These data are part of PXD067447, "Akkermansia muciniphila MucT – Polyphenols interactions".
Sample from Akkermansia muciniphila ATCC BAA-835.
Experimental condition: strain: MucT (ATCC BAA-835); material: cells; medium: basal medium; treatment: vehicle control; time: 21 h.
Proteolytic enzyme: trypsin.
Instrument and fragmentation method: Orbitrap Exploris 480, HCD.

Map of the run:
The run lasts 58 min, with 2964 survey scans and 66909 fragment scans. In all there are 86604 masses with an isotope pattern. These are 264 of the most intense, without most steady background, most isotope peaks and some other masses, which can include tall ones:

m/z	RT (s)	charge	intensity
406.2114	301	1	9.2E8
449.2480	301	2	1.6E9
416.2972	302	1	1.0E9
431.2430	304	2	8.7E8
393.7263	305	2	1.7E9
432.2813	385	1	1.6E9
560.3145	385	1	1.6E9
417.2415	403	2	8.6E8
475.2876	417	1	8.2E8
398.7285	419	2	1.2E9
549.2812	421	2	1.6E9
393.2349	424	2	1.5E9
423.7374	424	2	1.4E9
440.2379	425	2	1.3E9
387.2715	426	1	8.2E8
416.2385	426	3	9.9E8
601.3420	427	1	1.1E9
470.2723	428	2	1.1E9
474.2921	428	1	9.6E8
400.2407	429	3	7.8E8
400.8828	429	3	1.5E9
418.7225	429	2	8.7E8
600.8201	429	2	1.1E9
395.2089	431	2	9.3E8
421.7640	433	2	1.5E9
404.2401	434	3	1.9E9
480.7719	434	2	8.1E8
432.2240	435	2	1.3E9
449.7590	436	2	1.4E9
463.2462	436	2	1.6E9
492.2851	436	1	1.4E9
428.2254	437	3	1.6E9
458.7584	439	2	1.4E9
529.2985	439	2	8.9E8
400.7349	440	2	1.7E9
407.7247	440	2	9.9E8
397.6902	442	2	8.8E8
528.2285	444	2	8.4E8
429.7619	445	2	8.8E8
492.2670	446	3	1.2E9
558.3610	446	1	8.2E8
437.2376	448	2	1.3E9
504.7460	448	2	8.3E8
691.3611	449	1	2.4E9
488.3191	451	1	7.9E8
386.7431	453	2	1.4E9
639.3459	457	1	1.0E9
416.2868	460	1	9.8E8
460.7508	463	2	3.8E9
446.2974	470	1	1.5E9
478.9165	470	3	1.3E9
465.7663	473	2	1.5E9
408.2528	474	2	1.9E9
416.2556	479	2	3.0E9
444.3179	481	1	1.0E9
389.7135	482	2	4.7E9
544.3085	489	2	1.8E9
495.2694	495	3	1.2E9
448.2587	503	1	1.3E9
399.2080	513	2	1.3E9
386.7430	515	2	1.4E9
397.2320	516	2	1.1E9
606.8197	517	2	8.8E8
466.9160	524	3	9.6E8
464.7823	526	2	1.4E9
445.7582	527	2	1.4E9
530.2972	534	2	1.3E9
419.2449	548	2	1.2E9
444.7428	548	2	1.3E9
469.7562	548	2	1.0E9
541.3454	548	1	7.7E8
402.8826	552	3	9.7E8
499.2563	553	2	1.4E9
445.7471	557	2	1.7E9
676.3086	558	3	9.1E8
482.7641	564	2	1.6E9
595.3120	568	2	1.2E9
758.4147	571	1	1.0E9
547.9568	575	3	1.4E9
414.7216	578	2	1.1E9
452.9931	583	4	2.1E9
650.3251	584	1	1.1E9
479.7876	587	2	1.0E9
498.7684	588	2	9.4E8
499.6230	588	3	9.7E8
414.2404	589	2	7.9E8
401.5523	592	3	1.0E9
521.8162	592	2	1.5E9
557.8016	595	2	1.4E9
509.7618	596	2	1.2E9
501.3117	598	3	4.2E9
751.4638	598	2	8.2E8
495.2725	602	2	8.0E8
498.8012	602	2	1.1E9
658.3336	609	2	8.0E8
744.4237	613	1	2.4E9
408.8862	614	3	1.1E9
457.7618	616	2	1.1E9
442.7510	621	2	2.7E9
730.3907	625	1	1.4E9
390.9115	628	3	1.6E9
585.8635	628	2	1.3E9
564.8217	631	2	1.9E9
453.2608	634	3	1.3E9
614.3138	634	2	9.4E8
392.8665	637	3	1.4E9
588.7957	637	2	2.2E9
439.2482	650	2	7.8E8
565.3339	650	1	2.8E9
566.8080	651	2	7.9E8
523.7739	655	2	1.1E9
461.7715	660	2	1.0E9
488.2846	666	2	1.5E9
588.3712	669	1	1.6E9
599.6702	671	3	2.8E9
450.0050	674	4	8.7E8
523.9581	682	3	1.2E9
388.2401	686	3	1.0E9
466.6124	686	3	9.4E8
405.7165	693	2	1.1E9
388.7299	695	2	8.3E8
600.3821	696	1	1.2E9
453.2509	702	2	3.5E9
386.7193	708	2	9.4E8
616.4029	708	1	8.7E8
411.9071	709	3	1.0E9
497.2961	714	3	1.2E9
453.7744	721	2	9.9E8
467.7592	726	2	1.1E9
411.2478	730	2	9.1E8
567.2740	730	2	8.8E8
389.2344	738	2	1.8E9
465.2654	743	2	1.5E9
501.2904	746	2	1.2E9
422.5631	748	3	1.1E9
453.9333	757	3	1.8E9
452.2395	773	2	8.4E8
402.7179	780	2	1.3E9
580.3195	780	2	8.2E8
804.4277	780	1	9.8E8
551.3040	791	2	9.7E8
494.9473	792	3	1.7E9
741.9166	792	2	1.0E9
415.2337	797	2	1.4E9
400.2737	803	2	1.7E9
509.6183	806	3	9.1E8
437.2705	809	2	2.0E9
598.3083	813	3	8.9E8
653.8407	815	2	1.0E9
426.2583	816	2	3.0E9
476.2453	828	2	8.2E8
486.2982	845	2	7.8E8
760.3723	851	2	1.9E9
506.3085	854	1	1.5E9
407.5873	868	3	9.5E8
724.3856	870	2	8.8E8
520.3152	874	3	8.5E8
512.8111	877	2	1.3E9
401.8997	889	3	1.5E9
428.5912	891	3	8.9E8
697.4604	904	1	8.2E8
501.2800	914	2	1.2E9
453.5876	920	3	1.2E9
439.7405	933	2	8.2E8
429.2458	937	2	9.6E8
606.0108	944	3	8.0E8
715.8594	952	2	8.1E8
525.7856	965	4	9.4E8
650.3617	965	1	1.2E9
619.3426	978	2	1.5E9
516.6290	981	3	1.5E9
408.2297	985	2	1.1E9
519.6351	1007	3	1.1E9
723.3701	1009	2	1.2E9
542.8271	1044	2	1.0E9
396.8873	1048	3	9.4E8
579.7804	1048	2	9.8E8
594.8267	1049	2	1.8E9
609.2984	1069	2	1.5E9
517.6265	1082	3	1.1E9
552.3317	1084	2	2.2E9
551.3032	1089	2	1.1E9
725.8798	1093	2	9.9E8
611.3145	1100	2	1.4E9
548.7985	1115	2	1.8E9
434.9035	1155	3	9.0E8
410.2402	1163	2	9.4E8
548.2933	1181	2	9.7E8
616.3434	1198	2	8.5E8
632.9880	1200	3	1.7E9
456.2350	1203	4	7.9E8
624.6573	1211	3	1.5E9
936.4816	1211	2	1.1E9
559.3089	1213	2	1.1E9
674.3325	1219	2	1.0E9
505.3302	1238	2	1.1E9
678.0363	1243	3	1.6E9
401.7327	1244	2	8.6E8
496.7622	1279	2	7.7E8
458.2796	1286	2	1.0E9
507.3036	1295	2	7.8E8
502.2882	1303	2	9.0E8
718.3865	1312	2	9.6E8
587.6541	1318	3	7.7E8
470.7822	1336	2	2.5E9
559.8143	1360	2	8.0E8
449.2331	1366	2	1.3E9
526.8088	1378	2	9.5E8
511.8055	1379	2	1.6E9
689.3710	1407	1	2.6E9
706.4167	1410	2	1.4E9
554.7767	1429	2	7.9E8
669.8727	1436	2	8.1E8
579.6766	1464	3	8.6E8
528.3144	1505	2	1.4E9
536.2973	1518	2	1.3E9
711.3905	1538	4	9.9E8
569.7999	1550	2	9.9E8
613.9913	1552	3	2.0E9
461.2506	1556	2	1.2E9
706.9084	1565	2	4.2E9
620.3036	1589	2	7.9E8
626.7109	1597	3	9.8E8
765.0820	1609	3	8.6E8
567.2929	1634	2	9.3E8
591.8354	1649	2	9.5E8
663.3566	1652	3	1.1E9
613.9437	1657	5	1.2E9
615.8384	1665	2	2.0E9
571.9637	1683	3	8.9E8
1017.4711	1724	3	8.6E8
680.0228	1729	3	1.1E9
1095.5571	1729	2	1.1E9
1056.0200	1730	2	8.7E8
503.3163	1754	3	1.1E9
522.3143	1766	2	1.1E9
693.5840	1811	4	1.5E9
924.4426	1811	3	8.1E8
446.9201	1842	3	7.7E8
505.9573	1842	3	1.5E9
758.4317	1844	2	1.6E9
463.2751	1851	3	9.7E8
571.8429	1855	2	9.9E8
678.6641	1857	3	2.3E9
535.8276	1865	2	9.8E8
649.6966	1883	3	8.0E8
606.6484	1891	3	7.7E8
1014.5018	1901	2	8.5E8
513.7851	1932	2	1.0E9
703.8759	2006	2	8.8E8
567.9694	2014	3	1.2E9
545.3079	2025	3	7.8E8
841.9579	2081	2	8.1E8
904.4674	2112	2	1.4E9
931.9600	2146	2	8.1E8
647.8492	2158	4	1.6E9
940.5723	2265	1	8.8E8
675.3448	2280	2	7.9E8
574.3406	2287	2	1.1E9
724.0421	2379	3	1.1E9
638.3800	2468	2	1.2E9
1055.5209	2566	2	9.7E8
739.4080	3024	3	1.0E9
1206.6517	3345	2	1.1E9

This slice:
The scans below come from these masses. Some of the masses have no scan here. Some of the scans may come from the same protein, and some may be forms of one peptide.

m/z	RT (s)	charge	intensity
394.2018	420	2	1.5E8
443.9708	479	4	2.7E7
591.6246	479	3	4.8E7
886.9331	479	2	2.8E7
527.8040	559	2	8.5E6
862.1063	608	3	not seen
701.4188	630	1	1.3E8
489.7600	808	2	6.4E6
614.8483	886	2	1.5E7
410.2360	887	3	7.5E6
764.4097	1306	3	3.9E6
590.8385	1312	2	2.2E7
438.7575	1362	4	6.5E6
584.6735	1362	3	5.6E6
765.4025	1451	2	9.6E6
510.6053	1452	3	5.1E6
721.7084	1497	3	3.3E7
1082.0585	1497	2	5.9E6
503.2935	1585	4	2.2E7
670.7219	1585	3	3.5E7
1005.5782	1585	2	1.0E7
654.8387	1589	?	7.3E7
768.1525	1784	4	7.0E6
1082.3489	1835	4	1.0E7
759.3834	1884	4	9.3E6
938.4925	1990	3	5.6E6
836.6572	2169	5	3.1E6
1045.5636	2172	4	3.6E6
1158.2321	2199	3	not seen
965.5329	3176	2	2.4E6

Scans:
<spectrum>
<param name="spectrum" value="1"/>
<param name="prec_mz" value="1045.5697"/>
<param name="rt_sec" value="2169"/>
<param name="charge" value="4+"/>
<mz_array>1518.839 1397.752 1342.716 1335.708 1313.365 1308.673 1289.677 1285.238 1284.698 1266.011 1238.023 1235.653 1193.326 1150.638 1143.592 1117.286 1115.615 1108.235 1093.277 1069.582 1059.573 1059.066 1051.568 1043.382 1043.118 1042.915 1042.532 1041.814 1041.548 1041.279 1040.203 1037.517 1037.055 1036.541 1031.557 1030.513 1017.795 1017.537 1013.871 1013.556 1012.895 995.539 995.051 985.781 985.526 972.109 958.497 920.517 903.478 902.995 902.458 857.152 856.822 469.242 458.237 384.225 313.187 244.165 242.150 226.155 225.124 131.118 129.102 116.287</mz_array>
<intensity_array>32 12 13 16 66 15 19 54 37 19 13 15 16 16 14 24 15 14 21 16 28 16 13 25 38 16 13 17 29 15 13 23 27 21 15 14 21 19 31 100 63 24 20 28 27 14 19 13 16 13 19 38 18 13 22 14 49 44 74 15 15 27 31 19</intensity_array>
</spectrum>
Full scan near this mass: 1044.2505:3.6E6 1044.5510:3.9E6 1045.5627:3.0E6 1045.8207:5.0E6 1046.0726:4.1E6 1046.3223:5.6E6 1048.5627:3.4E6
Top hit: IQAASMQTAAGIPKQDPQLIKGKLANGLTYFIRPNAEPK 90%
Peak annotations: 129.102 (y1-H2O), 225.124 (b2-NH3), 226.155 (y2-H2O), 242.150 (b2), 244.165 (y2), 313.187 (b3), 384.225 (b4), 469.242 (internal PKQD), 856.822 (y23^3+), 857.152 (y23^3+ iso1), 902.458 (b9), 995.051 (y18^2+), 1012.895 (y27^3+), 1030.513 (b11), 1093.277 (y30^3+), 1115.615 (b22-H2O^2+), 1143.592 (b12), 1150.638 (y32^3+), 1193.326 (y33^3+), 1266.011 (y35^3+), 1313.365 (y37^3+), 1335.708 (y11), 1397.752 (y25-NH3^2+), 1518.839 (y27^2+)

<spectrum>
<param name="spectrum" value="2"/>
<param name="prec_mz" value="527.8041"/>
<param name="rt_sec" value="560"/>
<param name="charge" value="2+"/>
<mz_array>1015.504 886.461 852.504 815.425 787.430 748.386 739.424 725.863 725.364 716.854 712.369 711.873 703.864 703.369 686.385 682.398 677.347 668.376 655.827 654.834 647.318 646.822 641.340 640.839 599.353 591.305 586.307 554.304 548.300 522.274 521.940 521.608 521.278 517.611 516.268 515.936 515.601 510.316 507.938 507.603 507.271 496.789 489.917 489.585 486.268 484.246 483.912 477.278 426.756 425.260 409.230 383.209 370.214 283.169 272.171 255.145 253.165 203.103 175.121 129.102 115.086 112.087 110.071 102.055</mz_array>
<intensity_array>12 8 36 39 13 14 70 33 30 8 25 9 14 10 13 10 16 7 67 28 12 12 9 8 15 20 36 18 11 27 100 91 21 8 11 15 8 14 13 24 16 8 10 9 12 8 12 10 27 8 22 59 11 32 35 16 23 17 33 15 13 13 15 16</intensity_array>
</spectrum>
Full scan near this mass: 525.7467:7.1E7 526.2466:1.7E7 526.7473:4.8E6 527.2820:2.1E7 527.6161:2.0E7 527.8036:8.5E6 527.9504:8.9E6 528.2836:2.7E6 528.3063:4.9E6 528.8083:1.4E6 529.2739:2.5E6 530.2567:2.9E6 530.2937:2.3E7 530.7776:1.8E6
Top hit: TTIGKELHR 99%
Peak annotations: 102.055 (imm. E), 110.071 (imm. H), 112.087 (imm. R-NH3), 175.121 (y1), 203.103 (b2), 370.214 (y6^2+), 425.260 (y3), 426.756 (y7^2+), 477.278 (y8^2+), 554.304 (y4), 682.398 (y5), 739.424 (y6), 852.504 (y7)
Looks chimeric with: IRESLSEAERHPR, charge 3, m/z 527.28; its peaks: 272.171 (y2), 409.230 (y3), 486.268 (b4), 599.353 (b5), 686.385 (b6), 815.425 (b7), 886.461 (b8), 1015.504 (b9)

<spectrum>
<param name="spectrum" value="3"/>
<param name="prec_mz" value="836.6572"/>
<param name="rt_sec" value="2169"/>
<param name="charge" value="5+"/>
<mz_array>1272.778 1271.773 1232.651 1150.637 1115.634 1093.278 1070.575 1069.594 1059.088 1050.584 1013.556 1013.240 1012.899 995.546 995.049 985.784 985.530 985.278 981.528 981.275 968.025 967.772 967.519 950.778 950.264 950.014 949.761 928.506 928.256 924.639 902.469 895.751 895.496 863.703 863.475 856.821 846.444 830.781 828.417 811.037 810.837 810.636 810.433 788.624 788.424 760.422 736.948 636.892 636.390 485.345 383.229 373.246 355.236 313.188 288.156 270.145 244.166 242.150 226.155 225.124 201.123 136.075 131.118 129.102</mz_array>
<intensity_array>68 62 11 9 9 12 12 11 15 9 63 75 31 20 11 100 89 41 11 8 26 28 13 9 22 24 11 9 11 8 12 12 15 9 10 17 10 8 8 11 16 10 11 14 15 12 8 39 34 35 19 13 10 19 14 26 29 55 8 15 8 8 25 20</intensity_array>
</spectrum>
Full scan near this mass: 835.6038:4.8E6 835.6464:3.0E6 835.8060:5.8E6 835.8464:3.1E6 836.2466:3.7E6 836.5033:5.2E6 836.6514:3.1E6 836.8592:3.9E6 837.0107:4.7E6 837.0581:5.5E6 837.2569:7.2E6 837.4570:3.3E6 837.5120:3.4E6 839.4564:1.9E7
The same neutral mass as scan 1, in a different charge state and at about the same time. Shared peaks include that scan's b2, b3, y2, y18^2+, y23^3+, y27^3+, y30^3+ and y32^3+.
Top hit: IQAASMQTAAGIPKQDPQLIKGKLANGLTYFIRPNAEPK 90%
Peak annotations: 129.102 (y1-H2O), 136.075 (imm. Y), 225.124 (b2-NH3), 226.155 (y2-H2O), 242.150 (b2), 244.166 (y2), 313.188 (b3), 788.424 (y37^5+), 788.624 (y37^5+ iso1), 810.433 (y14^2+), 856.821 (y23^3+), 902.469 (y16^2+), 995.049 (y18^2+), 995.546 (y18^2+ iso1), 1012.899 (y27^3+), 1013.240 (y27^3+ iso1), 1050.584 (y28^3+), 1059.088 (y19^2+), 1069.594 (y29^3+), 1093.278 (y30^3+), 1115.634 (y20^2+), 1150.637 (y32^3+)

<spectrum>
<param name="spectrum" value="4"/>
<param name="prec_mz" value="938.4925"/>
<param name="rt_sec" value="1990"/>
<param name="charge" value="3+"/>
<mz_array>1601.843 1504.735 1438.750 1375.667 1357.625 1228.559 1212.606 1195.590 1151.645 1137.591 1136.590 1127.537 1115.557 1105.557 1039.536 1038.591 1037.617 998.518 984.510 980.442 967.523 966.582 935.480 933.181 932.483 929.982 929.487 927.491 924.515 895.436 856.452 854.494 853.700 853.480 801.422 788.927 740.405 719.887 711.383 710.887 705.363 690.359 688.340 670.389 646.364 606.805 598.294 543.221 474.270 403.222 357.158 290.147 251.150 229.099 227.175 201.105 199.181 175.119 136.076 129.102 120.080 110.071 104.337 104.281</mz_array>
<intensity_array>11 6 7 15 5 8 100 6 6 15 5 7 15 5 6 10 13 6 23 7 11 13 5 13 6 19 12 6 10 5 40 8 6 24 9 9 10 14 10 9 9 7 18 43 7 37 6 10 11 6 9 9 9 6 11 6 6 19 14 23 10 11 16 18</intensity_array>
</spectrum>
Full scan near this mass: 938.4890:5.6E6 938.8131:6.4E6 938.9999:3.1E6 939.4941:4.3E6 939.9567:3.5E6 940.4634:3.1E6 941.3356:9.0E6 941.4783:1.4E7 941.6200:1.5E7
Top hit: HLKFDVILANGTEYPMQGEPVAIDR 45%; alternatively HIKFDVILANGTEYPMQGEPVAIDR 45%
Peak annotations, assuming the first: 110.071 (imm. H), 120.080 (imm. F), 136.076 (imm. Y), 175.119 (y1), 199.181 (internal IL-CO), 201.105 (internal PM-CO), 227.175 (internal IL), 229.099 (internal PM), 251.150 (b2), 290.147 (y2), 357.158 (internal PMQ), 403.222 (y3), 474.270 (y4), 543.221 (internal PMQGE), 598.294 (y11-NH3^2+), 606.805 (y11^2+), 646.364 (b12-H2O^2+), 670.389 (y6), 688.340 (y12^2+), 710.887 (b13-H2O^2+), 711.383 (b13-NH3^2+), 719.887 (b13^2+), 740.405 (b6), 801.422 (b14^2+), 853.480 (b7), 856.452 (y8), 932.483 (parent-H2O^3+), 966.582 (b8), 984.510 (y9), 1037.617 (b9), 1115.557 (y10), 1151.645 (b10), 1195.590 (y11-NH3), 1212.606 (y11), 1375.667 (y12), 1438.750 (b13), 1504.735 (y13), 1601.843 (b14)

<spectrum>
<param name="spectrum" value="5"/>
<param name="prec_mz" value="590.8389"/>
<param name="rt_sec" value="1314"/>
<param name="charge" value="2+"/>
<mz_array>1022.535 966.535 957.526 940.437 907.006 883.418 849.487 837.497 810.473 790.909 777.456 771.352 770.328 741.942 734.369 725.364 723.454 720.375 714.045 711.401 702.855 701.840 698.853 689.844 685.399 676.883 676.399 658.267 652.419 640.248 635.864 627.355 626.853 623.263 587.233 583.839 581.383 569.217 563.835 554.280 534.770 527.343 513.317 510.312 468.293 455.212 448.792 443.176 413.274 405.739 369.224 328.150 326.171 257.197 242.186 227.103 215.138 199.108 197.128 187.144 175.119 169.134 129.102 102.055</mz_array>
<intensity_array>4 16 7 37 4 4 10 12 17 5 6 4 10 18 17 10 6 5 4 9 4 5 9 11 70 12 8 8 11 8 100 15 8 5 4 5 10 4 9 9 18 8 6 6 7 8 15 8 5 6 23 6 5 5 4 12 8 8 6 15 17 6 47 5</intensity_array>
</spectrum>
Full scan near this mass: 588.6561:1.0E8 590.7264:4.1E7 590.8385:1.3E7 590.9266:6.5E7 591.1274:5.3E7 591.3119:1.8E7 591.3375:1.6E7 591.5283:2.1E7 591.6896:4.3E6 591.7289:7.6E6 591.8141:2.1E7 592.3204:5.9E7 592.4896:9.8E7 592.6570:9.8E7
Top hit: TLENAALVPPR 99%
Peak annotations: 102.055 (imm. E), 175.119 (y1), 187.144 (a2), 197.128 (b2-H2O), 215.138 (b2), 326.171 (b3-H2O), 369.224 (y3), 468.293 (y4), 581.383 (y5), 652.419 (y6), 723.454 (y7), 837.497 (y8), 966.535 (y9)

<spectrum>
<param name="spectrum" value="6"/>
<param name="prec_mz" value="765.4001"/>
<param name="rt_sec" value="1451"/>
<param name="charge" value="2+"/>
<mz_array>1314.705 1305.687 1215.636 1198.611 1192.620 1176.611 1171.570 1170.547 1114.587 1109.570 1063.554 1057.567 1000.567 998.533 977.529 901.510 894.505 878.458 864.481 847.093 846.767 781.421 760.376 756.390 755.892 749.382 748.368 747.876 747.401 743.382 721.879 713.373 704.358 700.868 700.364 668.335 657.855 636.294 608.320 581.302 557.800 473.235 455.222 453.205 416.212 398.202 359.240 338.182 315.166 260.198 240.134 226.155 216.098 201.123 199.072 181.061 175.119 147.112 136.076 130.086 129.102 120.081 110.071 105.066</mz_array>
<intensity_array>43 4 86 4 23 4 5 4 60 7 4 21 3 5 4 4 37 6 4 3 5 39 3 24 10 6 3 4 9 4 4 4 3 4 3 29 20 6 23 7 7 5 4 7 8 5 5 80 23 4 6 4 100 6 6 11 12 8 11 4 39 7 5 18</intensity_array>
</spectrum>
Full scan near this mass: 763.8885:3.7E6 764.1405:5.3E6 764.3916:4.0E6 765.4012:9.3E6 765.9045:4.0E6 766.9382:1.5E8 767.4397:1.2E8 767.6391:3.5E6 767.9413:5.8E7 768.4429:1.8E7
Top hit: SQVTGYLLSKDYR 99%
Peak annotations: 136.076 (imm. Y), 175.119 (y1), 199.072 (b2-NH3), 201.123 (internal VT), 216.098 (b2), 315.166 (b3), 338.182 (y2), 398.202 (b4-H2O), 416.212 (b4), 453.205 (y3), 455.222 (b5-H2O), 473.235 (b5), 557.800 (y9^2+), 581.302 (y4), 608.320 (y10^2+), 636.294 (b6), 657.855 (y11^2+), 668.335 (y5), 713.373 (y12-NH3^2+), 721.879 (y12^2+), 749.382 (b7), 756.390 (parent-H2O^2+), 781.421 (y6), 894.505 (y7), 1057.567 (y8), 1114.587 (y9), 1192.620 (b11), 1198.611 (y10-NH3), 1215.636 (y10), 1314.705 (y11)

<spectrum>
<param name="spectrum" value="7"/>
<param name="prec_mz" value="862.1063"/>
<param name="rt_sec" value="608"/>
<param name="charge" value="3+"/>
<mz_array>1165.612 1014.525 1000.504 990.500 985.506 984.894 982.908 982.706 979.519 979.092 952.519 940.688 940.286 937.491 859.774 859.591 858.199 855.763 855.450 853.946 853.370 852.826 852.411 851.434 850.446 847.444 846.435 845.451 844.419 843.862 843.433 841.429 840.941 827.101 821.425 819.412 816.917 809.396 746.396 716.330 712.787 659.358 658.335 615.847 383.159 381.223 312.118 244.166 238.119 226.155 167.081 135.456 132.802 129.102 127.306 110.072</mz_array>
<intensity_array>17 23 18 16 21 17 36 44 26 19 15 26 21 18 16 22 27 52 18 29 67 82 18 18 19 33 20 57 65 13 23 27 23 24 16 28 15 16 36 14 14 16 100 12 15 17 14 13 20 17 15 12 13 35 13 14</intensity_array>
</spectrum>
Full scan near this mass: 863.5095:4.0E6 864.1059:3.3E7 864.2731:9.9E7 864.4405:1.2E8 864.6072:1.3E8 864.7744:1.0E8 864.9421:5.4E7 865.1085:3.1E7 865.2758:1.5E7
Top hit: none found

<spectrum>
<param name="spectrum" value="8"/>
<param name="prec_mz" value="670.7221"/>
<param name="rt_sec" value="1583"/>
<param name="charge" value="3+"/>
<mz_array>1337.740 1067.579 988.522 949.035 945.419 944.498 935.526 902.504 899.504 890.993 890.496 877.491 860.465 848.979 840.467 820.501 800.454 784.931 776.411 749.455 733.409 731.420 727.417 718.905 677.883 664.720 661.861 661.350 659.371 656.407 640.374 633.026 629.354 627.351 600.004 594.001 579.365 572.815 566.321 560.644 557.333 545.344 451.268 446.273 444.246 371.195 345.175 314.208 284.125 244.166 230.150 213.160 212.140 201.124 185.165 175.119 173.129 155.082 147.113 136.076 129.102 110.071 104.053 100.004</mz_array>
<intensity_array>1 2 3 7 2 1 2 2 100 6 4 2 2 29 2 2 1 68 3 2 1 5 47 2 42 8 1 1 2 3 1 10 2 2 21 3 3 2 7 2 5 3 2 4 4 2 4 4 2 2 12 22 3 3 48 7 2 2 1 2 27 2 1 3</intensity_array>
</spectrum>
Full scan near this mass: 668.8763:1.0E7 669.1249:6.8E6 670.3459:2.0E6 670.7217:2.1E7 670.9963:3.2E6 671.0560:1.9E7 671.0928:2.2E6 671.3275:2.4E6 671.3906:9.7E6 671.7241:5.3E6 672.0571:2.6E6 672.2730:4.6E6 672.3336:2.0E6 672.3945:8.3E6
Top hit: LVTKDVPIRQEWVGTLR 99%
Peak annotations: 173.129 (internal VT-CO), 175.119 (y1), 185.165 (a2), 201.124 (internal VT), 212.140 (internal TK-H2O), 213.160 (b2), 230.150 (internal TK), 314.208 (b3), 345.175 (internal TKD), 444.246 (internal VTKD), 446.273 (y4), 545.344 (y5), 557.333 (b5), 566.321 (y14^3+), 572.815 (y9^2+), 600.004 (y15^3+), 629.354 (y10^2+), 633.026 (y16^3+), 640.374 (b11^2+), 664.720 (parent-H2O^3+), 677.883 (y11^2+), 718.905 (y12-NH3^2+), 727.417 (y12^2+), 731.420 (y6), 733.409 (b12^2+), 776.411 (y13-NH3^2+), 784.931 (y13^2+), 840.467 (y14-NH3^2+), 848.979 (y14^2+), 860.465 (y7), 890.496 (y15-H2O^2+), 890.993 (y15-NH3^2+), 899.504 (y15^2+), 949.035 (y16^2+), 988.522 (y8), 1337.740 (y11-NH3)
Looks chimeric with: KALNECNGDMDAAVKYLR, charge 3, m/z 671.00; its peaks: 451.268 (y3), 579.365 (y4), 820.501 (y7), 935.526 (y8)

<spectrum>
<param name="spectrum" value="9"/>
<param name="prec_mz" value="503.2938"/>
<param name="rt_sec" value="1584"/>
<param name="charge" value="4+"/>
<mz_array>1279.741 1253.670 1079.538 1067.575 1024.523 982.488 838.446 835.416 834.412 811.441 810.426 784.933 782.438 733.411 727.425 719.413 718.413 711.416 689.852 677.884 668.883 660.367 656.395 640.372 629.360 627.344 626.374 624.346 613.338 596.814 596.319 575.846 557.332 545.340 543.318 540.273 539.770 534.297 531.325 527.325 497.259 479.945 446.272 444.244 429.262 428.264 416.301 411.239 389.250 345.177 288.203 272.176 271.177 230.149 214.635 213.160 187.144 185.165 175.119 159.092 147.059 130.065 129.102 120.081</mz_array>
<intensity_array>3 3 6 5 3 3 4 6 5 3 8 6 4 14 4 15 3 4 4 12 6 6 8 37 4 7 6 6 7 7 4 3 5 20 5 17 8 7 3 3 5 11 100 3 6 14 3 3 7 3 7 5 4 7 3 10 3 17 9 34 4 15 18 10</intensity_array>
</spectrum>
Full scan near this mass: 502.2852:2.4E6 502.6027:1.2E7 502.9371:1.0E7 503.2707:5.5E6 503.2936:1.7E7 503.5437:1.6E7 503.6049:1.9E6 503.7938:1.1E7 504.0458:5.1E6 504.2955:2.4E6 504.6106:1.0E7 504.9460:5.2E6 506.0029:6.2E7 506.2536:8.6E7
The same neutral mass as scan 8, in a different charge state and at about the same time. Recurring here: scan 8's b12^2+, y1, y4, y5, y10^2+, y11^2+, y12^2+ and y13^2+.
Top hit: LVTKDVPIRQEWVGTLR 99%
Peak annotations: 159.092 (imm. W), 175.119 (y1), 185.165 (a2), 213.160 (b2), 214.635 (y4-H2O^2+), 230.149 (internal TK), 271.177 (y2-NH3), 288.203 (y2), 345.177 (internal TKD), 389.250 (y3), 428.264 (y4-H2O), 444.244 (internal VTKD), 446.272 (y4), 527.325 (y5-H2O), 545.340 (y5), 557.332 (b5), 575.846 (b10^2+), 624.346 (internal PIRQE), 629.360 (y10^2+), 640.372 (b11^2+), 656.395 (b6), 668.883 (y11-H2O^2+), 677.884 (y11^2+), 718.413 (y12-H2O^2+), 727.425 (y12^2+), 733.411 (b12^2+), 784.933 (y13^2+), 810.426 (internal PIRQEW), 1279.741 (b11)

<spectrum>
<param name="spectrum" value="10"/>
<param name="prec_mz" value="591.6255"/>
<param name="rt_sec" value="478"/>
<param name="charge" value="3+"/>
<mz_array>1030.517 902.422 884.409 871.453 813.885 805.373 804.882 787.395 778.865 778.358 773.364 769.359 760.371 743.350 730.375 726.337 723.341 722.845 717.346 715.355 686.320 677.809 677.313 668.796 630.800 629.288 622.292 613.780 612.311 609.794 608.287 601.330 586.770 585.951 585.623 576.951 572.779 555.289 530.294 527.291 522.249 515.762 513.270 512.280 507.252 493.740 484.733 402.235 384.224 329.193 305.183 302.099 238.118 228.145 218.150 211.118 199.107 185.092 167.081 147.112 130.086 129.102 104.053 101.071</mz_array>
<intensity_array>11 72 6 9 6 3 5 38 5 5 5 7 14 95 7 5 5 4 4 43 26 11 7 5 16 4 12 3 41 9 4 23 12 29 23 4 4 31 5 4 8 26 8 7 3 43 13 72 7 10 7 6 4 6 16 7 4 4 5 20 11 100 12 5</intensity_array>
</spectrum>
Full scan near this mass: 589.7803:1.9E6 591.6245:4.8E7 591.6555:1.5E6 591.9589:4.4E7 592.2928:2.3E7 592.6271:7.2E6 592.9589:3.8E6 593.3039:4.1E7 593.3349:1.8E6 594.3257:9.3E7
Top hit: ARTPEGMKDGEAQPSAK 99%
Peak annotations: 101.071 (imm. Q), 104.053 (imm. M), 129.102 (y1-H2O), 130.086 (y1-NH3), 147.112 (y1), 167.081 (internal PS-H2O), 185.092 (internal PS), 199.107 (internal TP), 211.118 (b2-NH3), 218.150 (y2), 228.145 (b2), 302.099 (internal DGE), 305.183 (y3), 329.193 (b3), 384.224 (y4-H2O), 402.235 (y4), 484.733 (b9-H2O^2+), 493.740 (b9^2+), 507.252 (y10-NH3^2+), 512.280 (y5-H2O), 513.270 (y5-NH3), 515.762 (y10^2+), 522.249 (b10^2+), 527.291 (a5), 530.294 (y5), 555.289 (b5), 585.623 (parent-H2O^3+), 585.951 (parent-NH3^3+), 586.770 (b11^2+), 601.330 (y6), 609.794 (y12^2+), 612.311 (b6), 613.780 (b12-NH3^2+), 622.292 (b12^2+), 677.313 (b13-H2O^2+), 677.809 (b13-NH3^2+), 686.320 (b13^2+), 715.355 (a7), 722.845 (y14^2+), 723.341 (y14^2+ iso1), 730.375 (y7), 743.350 (b7), 769.359 (b15-H2O^2+), 773.364 (y15^2+), 778.358 (b15^2+), 778.865 (b15^2+ iso1), 787.395 (y8), 804.882 (b16-H2O^2+), 805.373 (b16-NH3^2+), 813.885 (b16^2+), 871.453 (b8), 884.409 (y9-H2O), 902.422 (y9), 1030.517 (y10)

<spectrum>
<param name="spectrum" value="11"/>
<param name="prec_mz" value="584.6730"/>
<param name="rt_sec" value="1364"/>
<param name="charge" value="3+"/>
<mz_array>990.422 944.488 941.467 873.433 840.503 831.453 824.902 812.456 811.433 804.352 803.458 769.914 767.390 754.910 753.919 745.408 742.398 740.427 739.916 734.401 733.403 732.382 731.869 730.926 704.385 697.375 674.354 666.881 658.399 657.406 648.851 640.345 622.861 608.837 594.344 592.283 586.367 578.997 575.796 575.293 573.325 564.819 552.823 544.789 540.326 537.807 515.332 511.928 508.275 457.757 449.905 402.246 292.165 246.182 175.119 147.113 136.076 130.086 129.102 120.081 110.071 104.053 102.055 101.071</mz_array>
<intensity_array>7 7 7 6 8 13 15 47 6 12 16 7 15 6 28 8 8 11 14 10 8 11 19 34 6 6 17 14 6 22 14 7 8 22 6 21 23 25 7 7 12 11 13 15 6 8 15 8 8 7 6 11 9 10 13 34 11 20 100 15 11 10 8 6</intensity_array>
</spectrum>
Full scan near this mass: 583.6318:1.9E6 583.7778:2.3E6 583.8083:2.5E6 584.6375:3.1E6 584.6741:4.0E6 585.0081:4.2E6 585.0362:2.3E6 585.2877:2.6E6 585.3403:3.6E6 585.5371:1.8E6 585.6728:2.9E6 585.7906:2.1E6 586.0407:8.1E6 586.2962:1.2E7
Top hit: KYKLDVERYTPLVK 99%
Peak annotations: 102.055 (imm. E), 129.102 (y1-H2O), 130.086 (y1-NH3), 136.076 (imm. Y), 147.113 (y1), 246.182 (y2), 292.165 (b2), 402.246 (b3-H2O), 515.332 (b4-H2O), 552.823 (y9^2+), 578.997 (parent-NH3^3+), 648.851 (b10^2+), 666.881 (y11^2+), 697.375 (b11^2+), 730.926 (y12^2+), 745.408 (b12-NH3^2+), 753.919 (b12^2+), 803.458 (b13^2+), 812.456 (y13^2+)

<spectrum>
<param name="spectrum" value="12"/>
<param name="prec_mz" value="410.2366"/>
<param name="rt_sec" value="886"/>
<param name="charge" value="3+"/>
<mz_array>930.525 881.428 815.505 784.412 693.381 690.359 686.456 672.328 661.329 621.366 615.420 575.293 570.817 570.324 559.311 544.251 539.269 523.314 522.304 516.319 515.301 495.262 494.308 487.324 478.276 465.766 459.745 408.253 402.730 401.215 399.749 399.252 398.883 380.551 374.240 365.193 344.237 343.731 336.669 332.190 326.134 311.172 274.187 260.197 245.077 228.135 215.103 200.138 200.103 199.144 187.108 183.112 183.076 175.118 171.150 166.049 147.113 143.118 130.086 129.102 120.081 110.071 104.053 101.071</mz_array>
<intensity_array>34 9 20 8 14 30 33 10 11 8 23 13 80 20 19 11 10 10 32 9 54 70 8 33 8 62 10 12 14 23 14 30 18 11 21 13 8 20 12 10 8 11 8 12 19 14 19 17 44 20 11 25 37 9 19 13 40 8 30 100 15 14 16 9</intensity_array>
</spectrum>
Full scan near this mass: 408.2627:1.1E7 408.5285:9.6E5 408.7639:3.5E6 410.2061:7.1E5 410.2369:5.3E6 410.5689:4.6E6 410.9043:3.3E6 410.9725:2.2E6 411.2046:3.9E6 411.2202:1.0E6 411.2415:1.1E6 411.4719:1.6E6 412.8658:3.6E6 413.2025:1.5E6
Top hit: AQVDEAKINLK 99%
Peak annotations: 101.071 (imm. Q), 129.102 (y1-H2O), 130.086 (y1-NH3), 147.113 (y1), 183.076 (b2-NH3), 187.108 (internal VD-CO), 200.103 (b2), 200.138 (internal AK), 215.103 (internal VD), 228.135 (internal QV), 245.077 (internal DE), 260.197 (y2), 343.731 (y6^2+), 374.240 (y3), 399.252 (y7-H2O^2+), 408.253 (y7^2+), 465.766 (y8^2+), 487.324 (y4), 515.301 (y9^2+), 570.324 (y10-H2O^2+), 570.817 (y10-NH3^2+), 615.420 (y5), 686.456 (y6), 815.505 (y7), 930.525 (y8)

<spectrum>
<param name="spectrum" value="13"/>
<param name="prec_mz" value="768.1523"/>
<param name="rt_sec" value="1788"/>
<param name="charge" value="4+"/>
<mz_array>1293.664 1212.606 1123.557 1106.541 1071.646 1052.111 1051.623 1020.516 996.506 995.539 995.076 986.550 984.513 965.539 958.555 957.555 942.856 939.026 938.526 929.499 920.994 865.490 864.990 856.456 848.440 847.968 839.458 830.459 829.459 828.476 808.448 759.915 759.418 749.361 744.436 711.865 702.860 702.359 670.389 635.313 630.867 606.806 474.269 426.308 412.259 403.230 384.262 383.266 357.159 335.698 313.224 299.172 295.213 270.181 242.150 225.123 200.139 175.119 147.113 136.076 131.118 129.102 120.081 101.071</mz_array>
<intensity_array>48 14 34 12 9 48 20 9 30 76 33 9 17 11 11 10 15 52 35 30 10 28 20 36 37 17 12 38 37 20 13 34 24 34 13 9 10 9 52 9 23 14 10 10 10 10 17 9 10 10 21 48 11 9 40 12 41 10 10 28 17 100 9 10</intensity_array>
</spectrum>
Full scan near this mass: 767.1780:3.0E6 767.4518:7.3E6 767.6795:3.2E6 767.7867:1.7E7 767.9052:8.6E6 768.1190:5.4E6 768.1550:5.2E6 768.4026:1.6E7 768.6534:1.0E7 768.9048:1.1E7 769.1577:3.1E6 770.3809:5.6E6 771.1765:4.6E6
Top hit: QKHLKFDVILANGTEYPMQGEPVAIDR 45%; alternatively QKHIKFDVILANGTEYPMQGEPVAIDR 45%
Peak annotations, assuming the first: 101.071 (a1), 120.081 (b2-H2O^2+), 136.076 (imm. Y), 175.119 (y1), 335.698 (y6^2+), 403.230 (y3), 474.269 (y4), 606.806 (y11^2+), 670.389 (y6), 839.458 (b15-NH3^2+), 847.968 (b15^2+), 856.456 (y8), 920.994 (b16-NH3^2+), 929.499 (b16^2+), 984.513 (y9), 1212.606 (y11)
Looks chimeric with: AKILFLESNTLLKPAIHTYK, charge 3, m/z 767.45; its peaks: 147.113 (y1), 200.139 (b2), 313.224 (b3), 426.308 (b4), 829.459 (y7), 957.555 (y8)

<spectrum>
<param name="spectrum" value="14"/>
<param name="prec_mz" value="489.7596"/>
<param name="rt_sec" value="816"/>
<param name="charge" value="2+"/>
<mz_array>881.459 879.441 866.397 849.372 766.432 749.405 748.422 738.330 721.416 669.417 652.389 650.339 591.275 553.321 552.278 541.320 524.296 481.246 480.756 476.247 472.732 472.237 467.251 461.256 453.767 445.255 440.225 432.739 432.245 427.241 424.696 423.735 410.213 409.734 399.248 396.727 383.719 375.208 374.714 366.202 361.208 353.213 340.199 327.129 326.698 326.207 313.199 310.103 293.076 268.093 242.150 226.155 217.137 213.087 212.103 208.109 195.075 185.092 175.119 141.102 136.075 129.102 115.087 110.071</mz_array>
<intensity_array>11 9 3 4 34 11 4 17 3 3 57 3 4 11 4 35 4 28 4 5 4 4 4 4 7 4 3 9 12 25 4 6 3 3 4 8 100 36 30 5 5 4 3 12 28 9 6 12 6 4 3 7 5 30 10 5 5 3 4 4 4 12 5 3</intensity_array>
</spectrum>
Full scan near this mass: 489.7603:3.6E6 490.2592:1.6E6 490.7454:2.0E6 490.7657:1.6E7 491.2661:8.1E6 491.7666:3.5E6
Top hit: no peptide assigned

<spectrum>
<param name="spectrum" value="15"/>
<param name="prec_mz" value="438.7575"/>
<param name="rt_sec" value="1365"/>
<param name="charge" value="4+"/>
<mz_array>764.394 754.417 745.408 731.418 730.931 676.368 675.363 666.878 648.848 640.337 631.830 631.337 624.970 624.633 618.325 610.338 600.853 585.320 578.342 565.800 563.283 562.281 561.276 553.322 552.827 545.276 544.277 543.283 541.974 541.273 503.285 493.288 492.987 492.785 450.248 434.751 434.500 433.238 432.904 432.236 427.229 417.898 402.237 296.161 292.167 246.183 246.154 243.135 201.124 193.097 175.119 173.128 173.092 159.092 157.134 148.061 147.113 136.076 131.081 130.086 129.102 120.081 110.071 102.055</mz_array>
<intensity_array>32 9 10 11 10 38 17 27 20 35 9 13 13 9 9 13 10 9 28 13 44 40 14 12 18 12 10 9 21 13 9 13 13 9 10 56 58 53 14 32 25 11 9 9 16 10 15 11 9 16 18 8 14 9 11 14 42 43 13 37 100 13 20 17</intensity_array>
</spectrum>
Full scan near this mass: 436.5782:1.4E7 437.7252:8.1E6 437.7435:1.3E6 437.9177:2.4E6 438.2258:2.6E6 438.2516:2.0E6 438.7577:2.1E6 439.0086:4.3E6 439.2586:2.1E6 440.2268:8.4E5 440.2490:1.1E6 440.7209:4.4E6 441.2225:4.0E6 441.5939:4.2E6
The same neutral mass as scan 11, at another charge and at about the same time. The peaks in common include scan 11's b2, b10^2+, y1, y2, y9^2+, y11^2+ and y12^2+.
Top hit: KYKLDVERYTPLVK 99%
Peak annotations: 102.055 (imm. E), 129.102 (y1-H2O), 130.086 (y1-NH3), 136.076 (imm. Y), 147.113 (y1), 246.183 (y2), 292.167 (b2), 432.904 (b10^3+), 434.500 (parent-NH3^4+), 434.751 (parent-NH3^4+ iso1), 503.285 (y8^2+), 541.974 (y13^3+), 552.827 (y9^2+), 610.338 (y10^2+), 631.337 (b5-NH3), 640.337 (b10-NH3^2+), 648.848 (b10^2+), 666.878 (y11^2+), 730.931 (y12^2+), 745.408 (b12-NH3^2+)

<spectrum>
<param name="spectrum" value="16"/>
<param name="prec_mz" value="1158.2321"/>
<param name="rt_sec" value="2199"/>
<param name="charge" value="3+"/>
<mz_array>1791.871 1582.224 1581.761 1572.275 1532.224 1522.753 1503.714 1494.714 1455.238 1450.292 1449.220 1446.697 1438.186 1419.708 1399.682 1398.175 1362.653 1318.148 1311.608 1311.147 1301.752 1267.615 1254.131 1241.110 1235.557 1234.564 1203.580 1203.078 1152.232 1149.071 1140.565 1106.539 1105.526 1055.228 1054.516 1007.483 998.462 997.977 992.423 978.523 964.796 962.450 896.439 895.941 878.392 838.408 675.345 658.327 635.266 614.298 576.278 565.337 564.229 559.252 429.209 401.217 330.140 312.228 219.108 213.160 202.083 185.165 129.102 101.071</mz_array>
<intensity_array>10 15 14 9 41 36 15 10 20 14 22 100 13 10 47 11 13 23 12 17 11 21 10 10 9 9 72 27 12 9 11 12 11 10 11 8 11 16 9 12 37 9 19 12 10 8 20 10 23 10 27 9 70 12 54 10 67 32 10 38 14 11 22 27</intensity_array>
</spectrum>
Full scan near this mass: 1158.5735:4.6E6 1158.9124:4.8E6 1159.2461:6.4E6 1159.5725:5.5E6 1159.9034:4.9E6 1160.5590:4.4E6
Top hit: no confident match

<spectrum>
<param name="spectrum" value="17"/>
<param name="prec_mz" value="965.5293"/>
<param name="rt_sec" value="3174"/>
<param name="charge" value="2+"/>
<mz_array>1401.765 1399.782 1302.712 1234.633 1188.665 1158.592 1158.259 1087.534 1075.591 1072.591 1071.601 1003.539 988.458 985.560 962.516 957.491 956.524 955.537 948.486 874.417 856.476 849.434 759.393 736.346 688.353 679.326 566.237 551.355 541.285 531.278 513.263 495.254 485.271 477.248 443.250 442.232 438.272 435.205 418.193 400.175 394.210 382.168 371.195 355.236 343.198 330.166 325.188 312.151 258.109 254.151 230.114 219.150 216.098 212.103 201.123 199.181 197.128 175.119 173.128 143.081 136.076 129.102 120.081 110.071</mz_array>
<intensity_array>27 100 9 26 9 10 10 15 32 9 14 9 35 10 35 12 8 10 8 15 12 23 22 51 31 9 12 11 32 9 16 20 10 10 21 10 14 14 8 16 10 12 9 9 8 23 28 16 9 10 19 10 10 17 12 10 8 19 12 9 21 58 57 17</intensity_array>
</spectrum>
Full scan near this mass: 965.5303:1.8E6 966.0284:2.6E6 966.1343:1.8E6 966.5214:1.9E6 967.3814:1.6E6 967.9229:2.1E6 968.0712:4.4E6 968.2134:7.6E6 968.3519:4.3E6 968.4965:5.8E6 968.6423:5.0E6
Top hit: AASTSLPNIILIGLMGC(+71.04)GK 70%
Peak annotations: 129.102 (y1-H2O), 143.081 (b2), 212.103 (b3-H2O), 230.114 (b3), 325.188 (internal LPN), 418.193 (b5), 435.205 (y4), 438.272 (internal LPNI), 513.263 (b6-H2O), 531.278 (b6), 551.355 (internal PNIIL), 566.237 (y5), 679.326 (y6), 736.346 (y7), 849.434 (y8), 956.524 (parent-H2O^2+), 962.516 (y9), 1075.591 (y10), 1188.665 (y11), 1302.712 (y12), 1399.782 (y13)

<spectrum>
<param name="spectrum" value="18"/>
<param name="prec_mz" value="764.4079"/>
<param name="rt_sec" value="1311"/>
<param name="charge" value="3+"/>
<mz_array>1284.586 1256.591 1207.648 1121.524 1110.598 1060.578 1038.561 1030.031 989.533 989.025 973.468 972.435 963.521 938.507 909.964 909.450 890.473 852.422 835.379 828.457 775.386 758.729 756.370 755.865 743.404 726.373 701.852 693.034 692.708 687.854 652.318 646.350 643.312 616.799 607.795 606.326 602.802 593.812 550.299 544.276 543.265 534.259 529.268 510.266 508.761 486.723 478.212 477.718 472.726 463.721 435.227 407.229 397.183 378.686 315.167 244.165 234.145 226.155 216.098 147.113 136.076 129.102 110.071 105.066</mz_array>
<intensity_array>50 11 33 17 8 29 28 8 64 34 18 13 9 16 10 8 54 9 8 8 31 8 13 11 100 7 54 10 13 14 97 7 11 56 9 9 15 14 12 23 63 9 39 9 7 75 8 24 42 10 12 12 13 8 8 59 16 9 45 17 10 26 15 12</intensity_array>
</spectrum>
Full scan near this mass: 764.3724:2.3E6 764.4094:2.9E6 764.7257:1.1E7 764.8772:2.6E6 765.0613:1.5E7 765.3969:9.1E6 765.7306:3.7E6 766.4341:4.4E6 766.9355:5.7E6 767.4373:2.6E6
Relative to scan 6, the neutral mass is about 761.42 Da heavier. The peaks in common include that scan's b2 and b3. Shifted by that mass, divided by the ion's charge: that scan's y9^2+ to 938.507 (y16^2+ here), y10^2+ to 989.025 (y17^2+ here), y11^2+ to 1038.561 (y18^2+ here).
Top hit: SQVTGYLLSKDYRDGAYVKK 90%
Peak annotations: 129.102 (y1-H2O), 136.076 (imm. Y), 147.113 (y1), 216.098 (b2), 315.167 (b3), 550.299 (y9^2+), 692.708 (y18^3+), 758.729 (parent-NH3^3+), 828.457 (y14^2+), 938.507 (y16^2+), 989.025 (y17^2+), 989.533 (y17^2+ iso1), 1038.561 (y18^2+)
Looks chimeric with: TDHRHTSHLFAVFPGNQISK, charge 3, m/z 764.73; its peaks: 234.145 (y2), 646.350 (y6), 743.404 (y7), 835.379 (b7), 890.473 (y8), 972.435 (b8), 1060.578 (y10), 1207.648 (y11)

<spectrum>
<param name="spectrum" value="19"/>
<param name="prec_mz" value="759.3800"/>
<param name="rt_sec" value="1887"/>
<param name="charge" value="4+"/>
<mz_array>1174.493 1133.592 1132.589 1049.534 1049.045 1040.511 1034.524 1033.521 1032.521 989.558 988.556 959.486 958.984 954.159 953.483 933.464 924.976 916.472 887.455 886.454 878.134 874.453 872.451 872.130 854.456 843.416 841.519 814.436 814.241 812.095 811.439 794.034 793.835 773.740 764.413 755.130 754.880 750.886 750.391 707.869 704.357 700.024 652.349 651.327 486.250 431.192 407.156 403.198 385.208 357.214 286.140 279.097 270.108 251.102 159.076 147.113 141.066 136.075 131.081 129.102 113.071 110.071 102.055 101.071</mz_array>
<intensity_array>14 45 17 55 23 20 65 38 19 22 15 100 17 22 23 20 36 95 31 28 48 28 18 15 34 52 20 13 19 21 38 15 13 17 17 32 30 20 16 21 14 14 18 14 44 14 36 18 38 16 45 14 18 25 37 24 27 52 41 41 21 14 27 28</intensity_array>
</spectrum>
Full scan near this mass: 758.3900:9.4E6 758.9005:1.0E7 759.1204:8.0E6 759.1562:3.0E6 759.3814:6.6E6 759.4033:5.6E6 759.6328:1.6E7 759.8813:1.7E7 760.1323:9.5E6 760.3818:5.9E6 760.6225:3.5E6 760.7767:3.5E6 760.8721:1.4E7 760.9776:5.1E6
Top hit: GTEDAEIRSQVTGYLLSKDYRDGAYVK 90%
Peak annotations: 101.071 (imm. Q), 102.055 (imm. E), 129.102 (y1-H2O), 131.081 (a2), 136.075 (imm. Y), 141.066 (b2-H2O), 147.113 (y1), 159.076 (b2), 251.102 (internal DY-CO), 270.108 (b3-H2O), 279.097 (internal DY), 407.156 (internal DGAY), 486.250 (y8^2+), 651.327 (y11^2+), 707.869 (y12^2+), 754.880 (parent-H2O^4+), 755.130 (parent-NH3^4+), 764.413 (y13^2+), 773.740 (y20^3+), 811.439 (y21^3+), 854.456 (y22^3+), 874.453 (y15^2+), 878.134 (y23^3+), 916.472 (y24^3+), 924.976 (y16^2+), 953.483 (y8-H2O), 959.486 (y25^3+), 1032.521 (b19^2+)

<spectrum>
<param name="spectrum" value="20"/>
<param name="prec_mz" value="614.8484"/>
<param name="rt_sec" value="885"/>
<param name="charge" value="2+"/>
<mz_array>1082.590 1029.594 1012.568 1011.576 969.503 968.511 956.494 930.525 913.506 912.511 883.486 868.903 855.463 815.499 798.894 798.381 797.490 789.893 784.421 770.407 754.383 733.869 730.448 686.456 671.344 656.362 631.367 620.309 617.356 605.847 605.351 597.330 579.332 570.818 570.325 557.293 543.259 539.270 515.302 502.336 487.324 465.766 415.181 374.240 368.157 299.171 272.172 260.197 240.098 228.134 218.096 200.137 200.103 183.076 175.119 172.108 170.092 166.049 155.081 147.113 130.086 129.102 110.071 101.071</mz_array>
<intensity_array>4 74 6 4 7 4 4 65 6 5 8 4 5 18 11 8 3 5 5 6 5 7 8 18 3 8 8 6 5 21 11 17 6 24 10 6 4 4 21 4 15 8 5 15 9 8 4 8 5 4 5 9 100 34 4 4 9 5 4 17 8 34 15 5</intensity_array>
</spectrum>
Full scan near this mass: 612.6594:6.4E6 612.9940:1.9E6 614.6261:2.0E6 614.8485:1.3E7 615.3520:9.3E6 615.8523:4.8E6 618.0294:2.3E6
Same neutral mass as scan 12, in a different charge state and at about the same time. Recurring here: scan 12's y2, y3, y4, y6, y7, y8, y8^2+ and y9^2+.
Top hit: AQVDEAKINLK 99%
Peak annotations: 101.071 (imm. Q), 129.102 (y1-H2O), 130.086 (y1-NH3), 147.113 (y1), 172.108 (a2), 183.076 (b2-NH3), 200.103 (b2), 228.134 (internal QV), 260.197 (y2), 299.171 (b3), 374.240 (y3), 415.181 (internal VDEA), 465.766 (y8^2+), 487.324 (y4), 515.302 (y9^2+), 570.325 (y10-H2O^2+), 570.818 (y10-NH3^2+), 579.332 (y10^2+), 605.847 (parent-H2O^2+), 686.456 (y6), 797.490 (y7-H2O), 815.499 (y7), 855.463 (b8), 912.511 (y8-H2O), 913.506 (y8-NH3), 930.525 (y8), 969.503 (b9), 1011.576 (y9-H2O), 1012.568 (y9-NH3), 1029.594 (y9), 1082.590 (b10)

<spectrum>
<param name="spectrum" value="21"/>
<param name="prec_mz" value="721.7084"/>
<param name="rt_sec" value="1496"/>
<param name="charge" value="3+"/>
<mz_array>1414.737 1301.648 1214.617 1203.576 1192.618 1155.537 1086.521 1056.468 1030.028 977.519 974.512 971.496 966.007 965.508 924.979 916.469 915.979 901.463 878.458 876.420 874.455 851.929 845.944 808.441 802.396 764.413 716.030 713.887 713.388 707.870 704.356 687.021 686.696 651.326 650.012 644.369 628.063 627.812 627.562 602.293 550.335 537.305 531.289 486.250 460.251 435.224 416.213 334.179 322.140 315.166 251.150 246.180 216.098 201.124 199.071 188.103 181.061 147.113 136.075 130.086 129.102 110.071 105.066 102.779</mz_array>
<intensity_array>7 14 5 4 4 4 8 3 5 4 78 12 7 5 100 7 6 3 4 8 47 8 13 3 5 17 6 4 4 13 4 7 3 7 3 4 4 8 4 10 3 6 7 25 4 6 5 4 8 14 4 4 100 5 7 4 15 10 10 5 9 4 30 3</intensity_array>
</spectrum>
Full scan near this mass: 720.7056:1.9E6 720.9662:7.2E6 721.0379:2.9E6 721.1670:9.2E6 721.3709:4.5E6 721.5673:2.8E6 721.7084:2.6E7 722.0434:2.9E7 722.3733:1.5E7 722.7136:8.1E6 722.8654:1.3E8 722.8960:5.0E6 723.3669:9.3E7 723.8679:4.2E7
Against scan 18, this peptide measures about 128.10 Da lighter. The peaks in common include that scan's b2, b3 and y1. Moved by the same mass, divided by the ion's charge: scan 18's y9^2+ to 486.250 (y8^2+ here), y14^2+ to 764.413 (y13^2+ here), y16^2+ to 874.455 (y15^2+ here), y17^2+ to 924.979 (y16^2+ here), y18^2+ to 974.512 (y17^2+ here).
Top hit: SQVTGYLLSKDYRDGAYVK 99%
Peak annotations: 129.102 (y1-H2O), 130.086 (y1-NH3), 136.075 (imm. Y), 147.113 (y1), 188.103 (a2), 199.071 (b2-NH3), 201.124 (internal VT), 216.098 (b2), 246.180 (y2), 315.166 (b3), 322.140 (internal TGY), 416.213 (b4), 435.224 (internal TGYL), 486.250 (y8^2+), 537.305 (y5), 650.012 (y17^3+), 651.326 (y11^2+), 707.870 (y12^2+), 716.030 (parent-NH3^3+), 764.413 (y13^2+), 845.944 (y14^2+), 874.455 (y15^2+), 915.979 (y16-H2O^2+), 916.469 (y16-NH3^2+), 924.979 (y16^2+), 965.508 (y17-H2O^2+), 966.007 (y17-NH3^2+), 971.496 (y8), 974.512 (y17^2+), 1030.028 (y18-NH3^2+), 1086.521 (y9), 1192.618 (b11), 1214.617 (y10), 1301.648 (y11), 1414.737 (y12)

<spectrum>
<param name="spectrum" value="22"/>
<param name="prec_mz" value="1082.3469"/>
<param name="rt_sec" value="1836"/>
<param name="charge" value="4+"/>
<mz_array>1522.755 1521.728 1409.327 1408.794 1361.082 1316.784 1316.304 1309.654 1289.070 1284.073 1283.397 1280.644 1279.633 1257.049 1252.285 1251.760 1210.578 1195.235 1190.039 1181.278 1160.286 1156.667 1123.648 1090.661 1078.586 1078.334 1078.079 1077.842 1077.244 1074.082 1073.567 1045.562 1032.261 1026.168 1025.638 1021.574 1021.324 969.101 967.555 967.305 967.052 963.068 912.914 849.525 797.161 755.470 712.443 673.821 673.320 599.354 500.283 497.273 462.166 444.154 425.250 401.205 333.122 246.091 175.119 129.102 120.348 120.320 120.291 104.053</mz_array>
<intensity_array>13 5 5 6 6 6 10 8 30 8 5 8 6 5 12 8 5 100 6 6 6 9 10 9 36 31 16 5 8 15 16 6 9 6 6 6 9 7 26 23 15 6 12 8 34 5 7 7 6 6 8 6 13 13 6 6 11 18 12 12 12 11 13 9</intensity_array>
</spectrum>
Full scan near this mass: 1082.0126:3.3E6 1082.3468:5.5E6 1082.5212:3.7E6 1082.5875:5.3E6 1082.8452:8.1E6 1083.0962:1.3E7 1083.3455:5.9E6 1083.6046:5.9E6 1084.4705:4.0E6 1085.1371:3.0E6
Top hit: not identified

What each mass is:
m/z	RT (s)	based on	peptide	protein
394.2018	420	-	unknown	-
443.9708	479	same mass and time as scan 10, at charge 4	ARTPEGMKDGEAQPSAK	Efflux transporter, RND family, MFP subunit (B2UP80)
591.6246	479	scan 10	ARTPEGMKDGEAQPSAK	Efflux transporter, RND family, MFP subunit (B2UP80)
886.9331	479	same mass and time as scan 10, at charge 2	ARTPEGMKDGEAQPSAK	Efflux transporter, RND family, MFP subunit (B2UP80)
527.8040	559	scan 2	TTIGKELHR	aroK
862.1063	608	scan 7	unknown	-
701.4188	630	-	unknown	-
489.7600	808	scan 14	unknown	-
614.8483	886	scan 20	AQVDEAKINLK	Efflux transporter, RND family, MFP subunit (B2UP80)
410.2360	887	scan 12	AQVDEAKINLK	Efflux transporter, RND family, MFP subunit (B2UP80)
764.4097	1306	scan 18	SQVTGYLLSKDYRDGAYVKK	Efflux transporter, RND family, MFP subunit (B2UP80)
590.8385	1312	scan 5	TLENAALVPPR	Efflux transporter, RND family, MFP subunit (B2UP80)
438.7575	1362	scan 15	KYKLDVERYTPLVK	Efflux transporter, RND family, MFP subunit (B2UP80)
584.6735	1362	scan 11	KYKLDVERYTPLVK	Efflux transporter, RND family, MFP subunit (B2UP80)
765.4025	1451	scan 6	SQVTGYLLSKDYR	Efflux transporter, RND family, MFP subunit (B2UP80)
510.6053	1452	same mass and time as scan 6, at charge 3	SQVTGYLLSKDYR	Efflux transporter, RND family, MFP subunit (B2UP80)
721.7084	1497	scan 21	SQVTGYLLSKDYRDGAYVK	Efflux transporter, RND family, MFP subunit (B2UP80)
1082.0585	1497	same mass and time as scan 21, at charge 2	SQVTGYLLSKDYRDGAYVK	Efflux transporter, RND family, MFP subunit (B2UP80)
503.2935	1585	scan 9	LVTKDVPIRQEWVGTLR	Efflux transporter, RND family, MFP subunit (B2UP80)
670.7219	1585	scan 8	LVTKDVPIRQEWVGTLR	Efflux transporter, RND family, MFP subunit (B2UP80)
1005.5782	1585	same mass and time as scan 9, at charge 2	LVTKDVPIRQEWVGTLR	Efflux transporter, RND family, MFP subunit (B2UP80)
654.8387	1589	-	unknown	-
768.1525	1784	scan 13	QKHLKFDVILANGTEYPMQGEPVAIDR (I or L uncertain)	Efflux transporter, RND family, MFP subunit (B2UP80)
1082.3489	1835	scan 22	unknown	-
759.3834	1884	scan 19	GTEDAEIRSQVTGYLLSKDYRDGAYVK	Efflux transporter, RND family, MFP subunit (B2UP80)
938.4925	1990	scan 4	HLKFDVILANGTEYPMQGEPVAIDR (I or L uncertain)	Efflux transporter, RND family, MFP subunit (B2UP80)
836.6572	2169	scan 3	IQAASMQTAAGIPKQDPQLIKGKLANGLTYFIRPNAEPK	Insulinase family protein (A0AAP8T9T0)
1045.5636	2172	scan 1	IQAASMQTAAGIPKQDPQLIKGKLANGLTYFIRPNAEPK	Insulinase family protein (A0AAP8T9T0)
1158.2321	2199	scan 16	unknown	-
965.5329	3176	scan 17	AASTSLPNIILIGLMGC(+71.04)GK (uncertain)	aroK, if the peptide is right

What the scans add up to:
- Scans 4, 5, 6, 8, 9, 10, 11, 12, 13, 15, 18, 19, 20 and 21: 11 peptides of Efflux transporter, RND family, MFP subunit (Amuc_2041, B2UP80). These scans cover residues 47-91, 123-136, 164-174, 236-262, 298-308 and 403-419 of its 419 residues.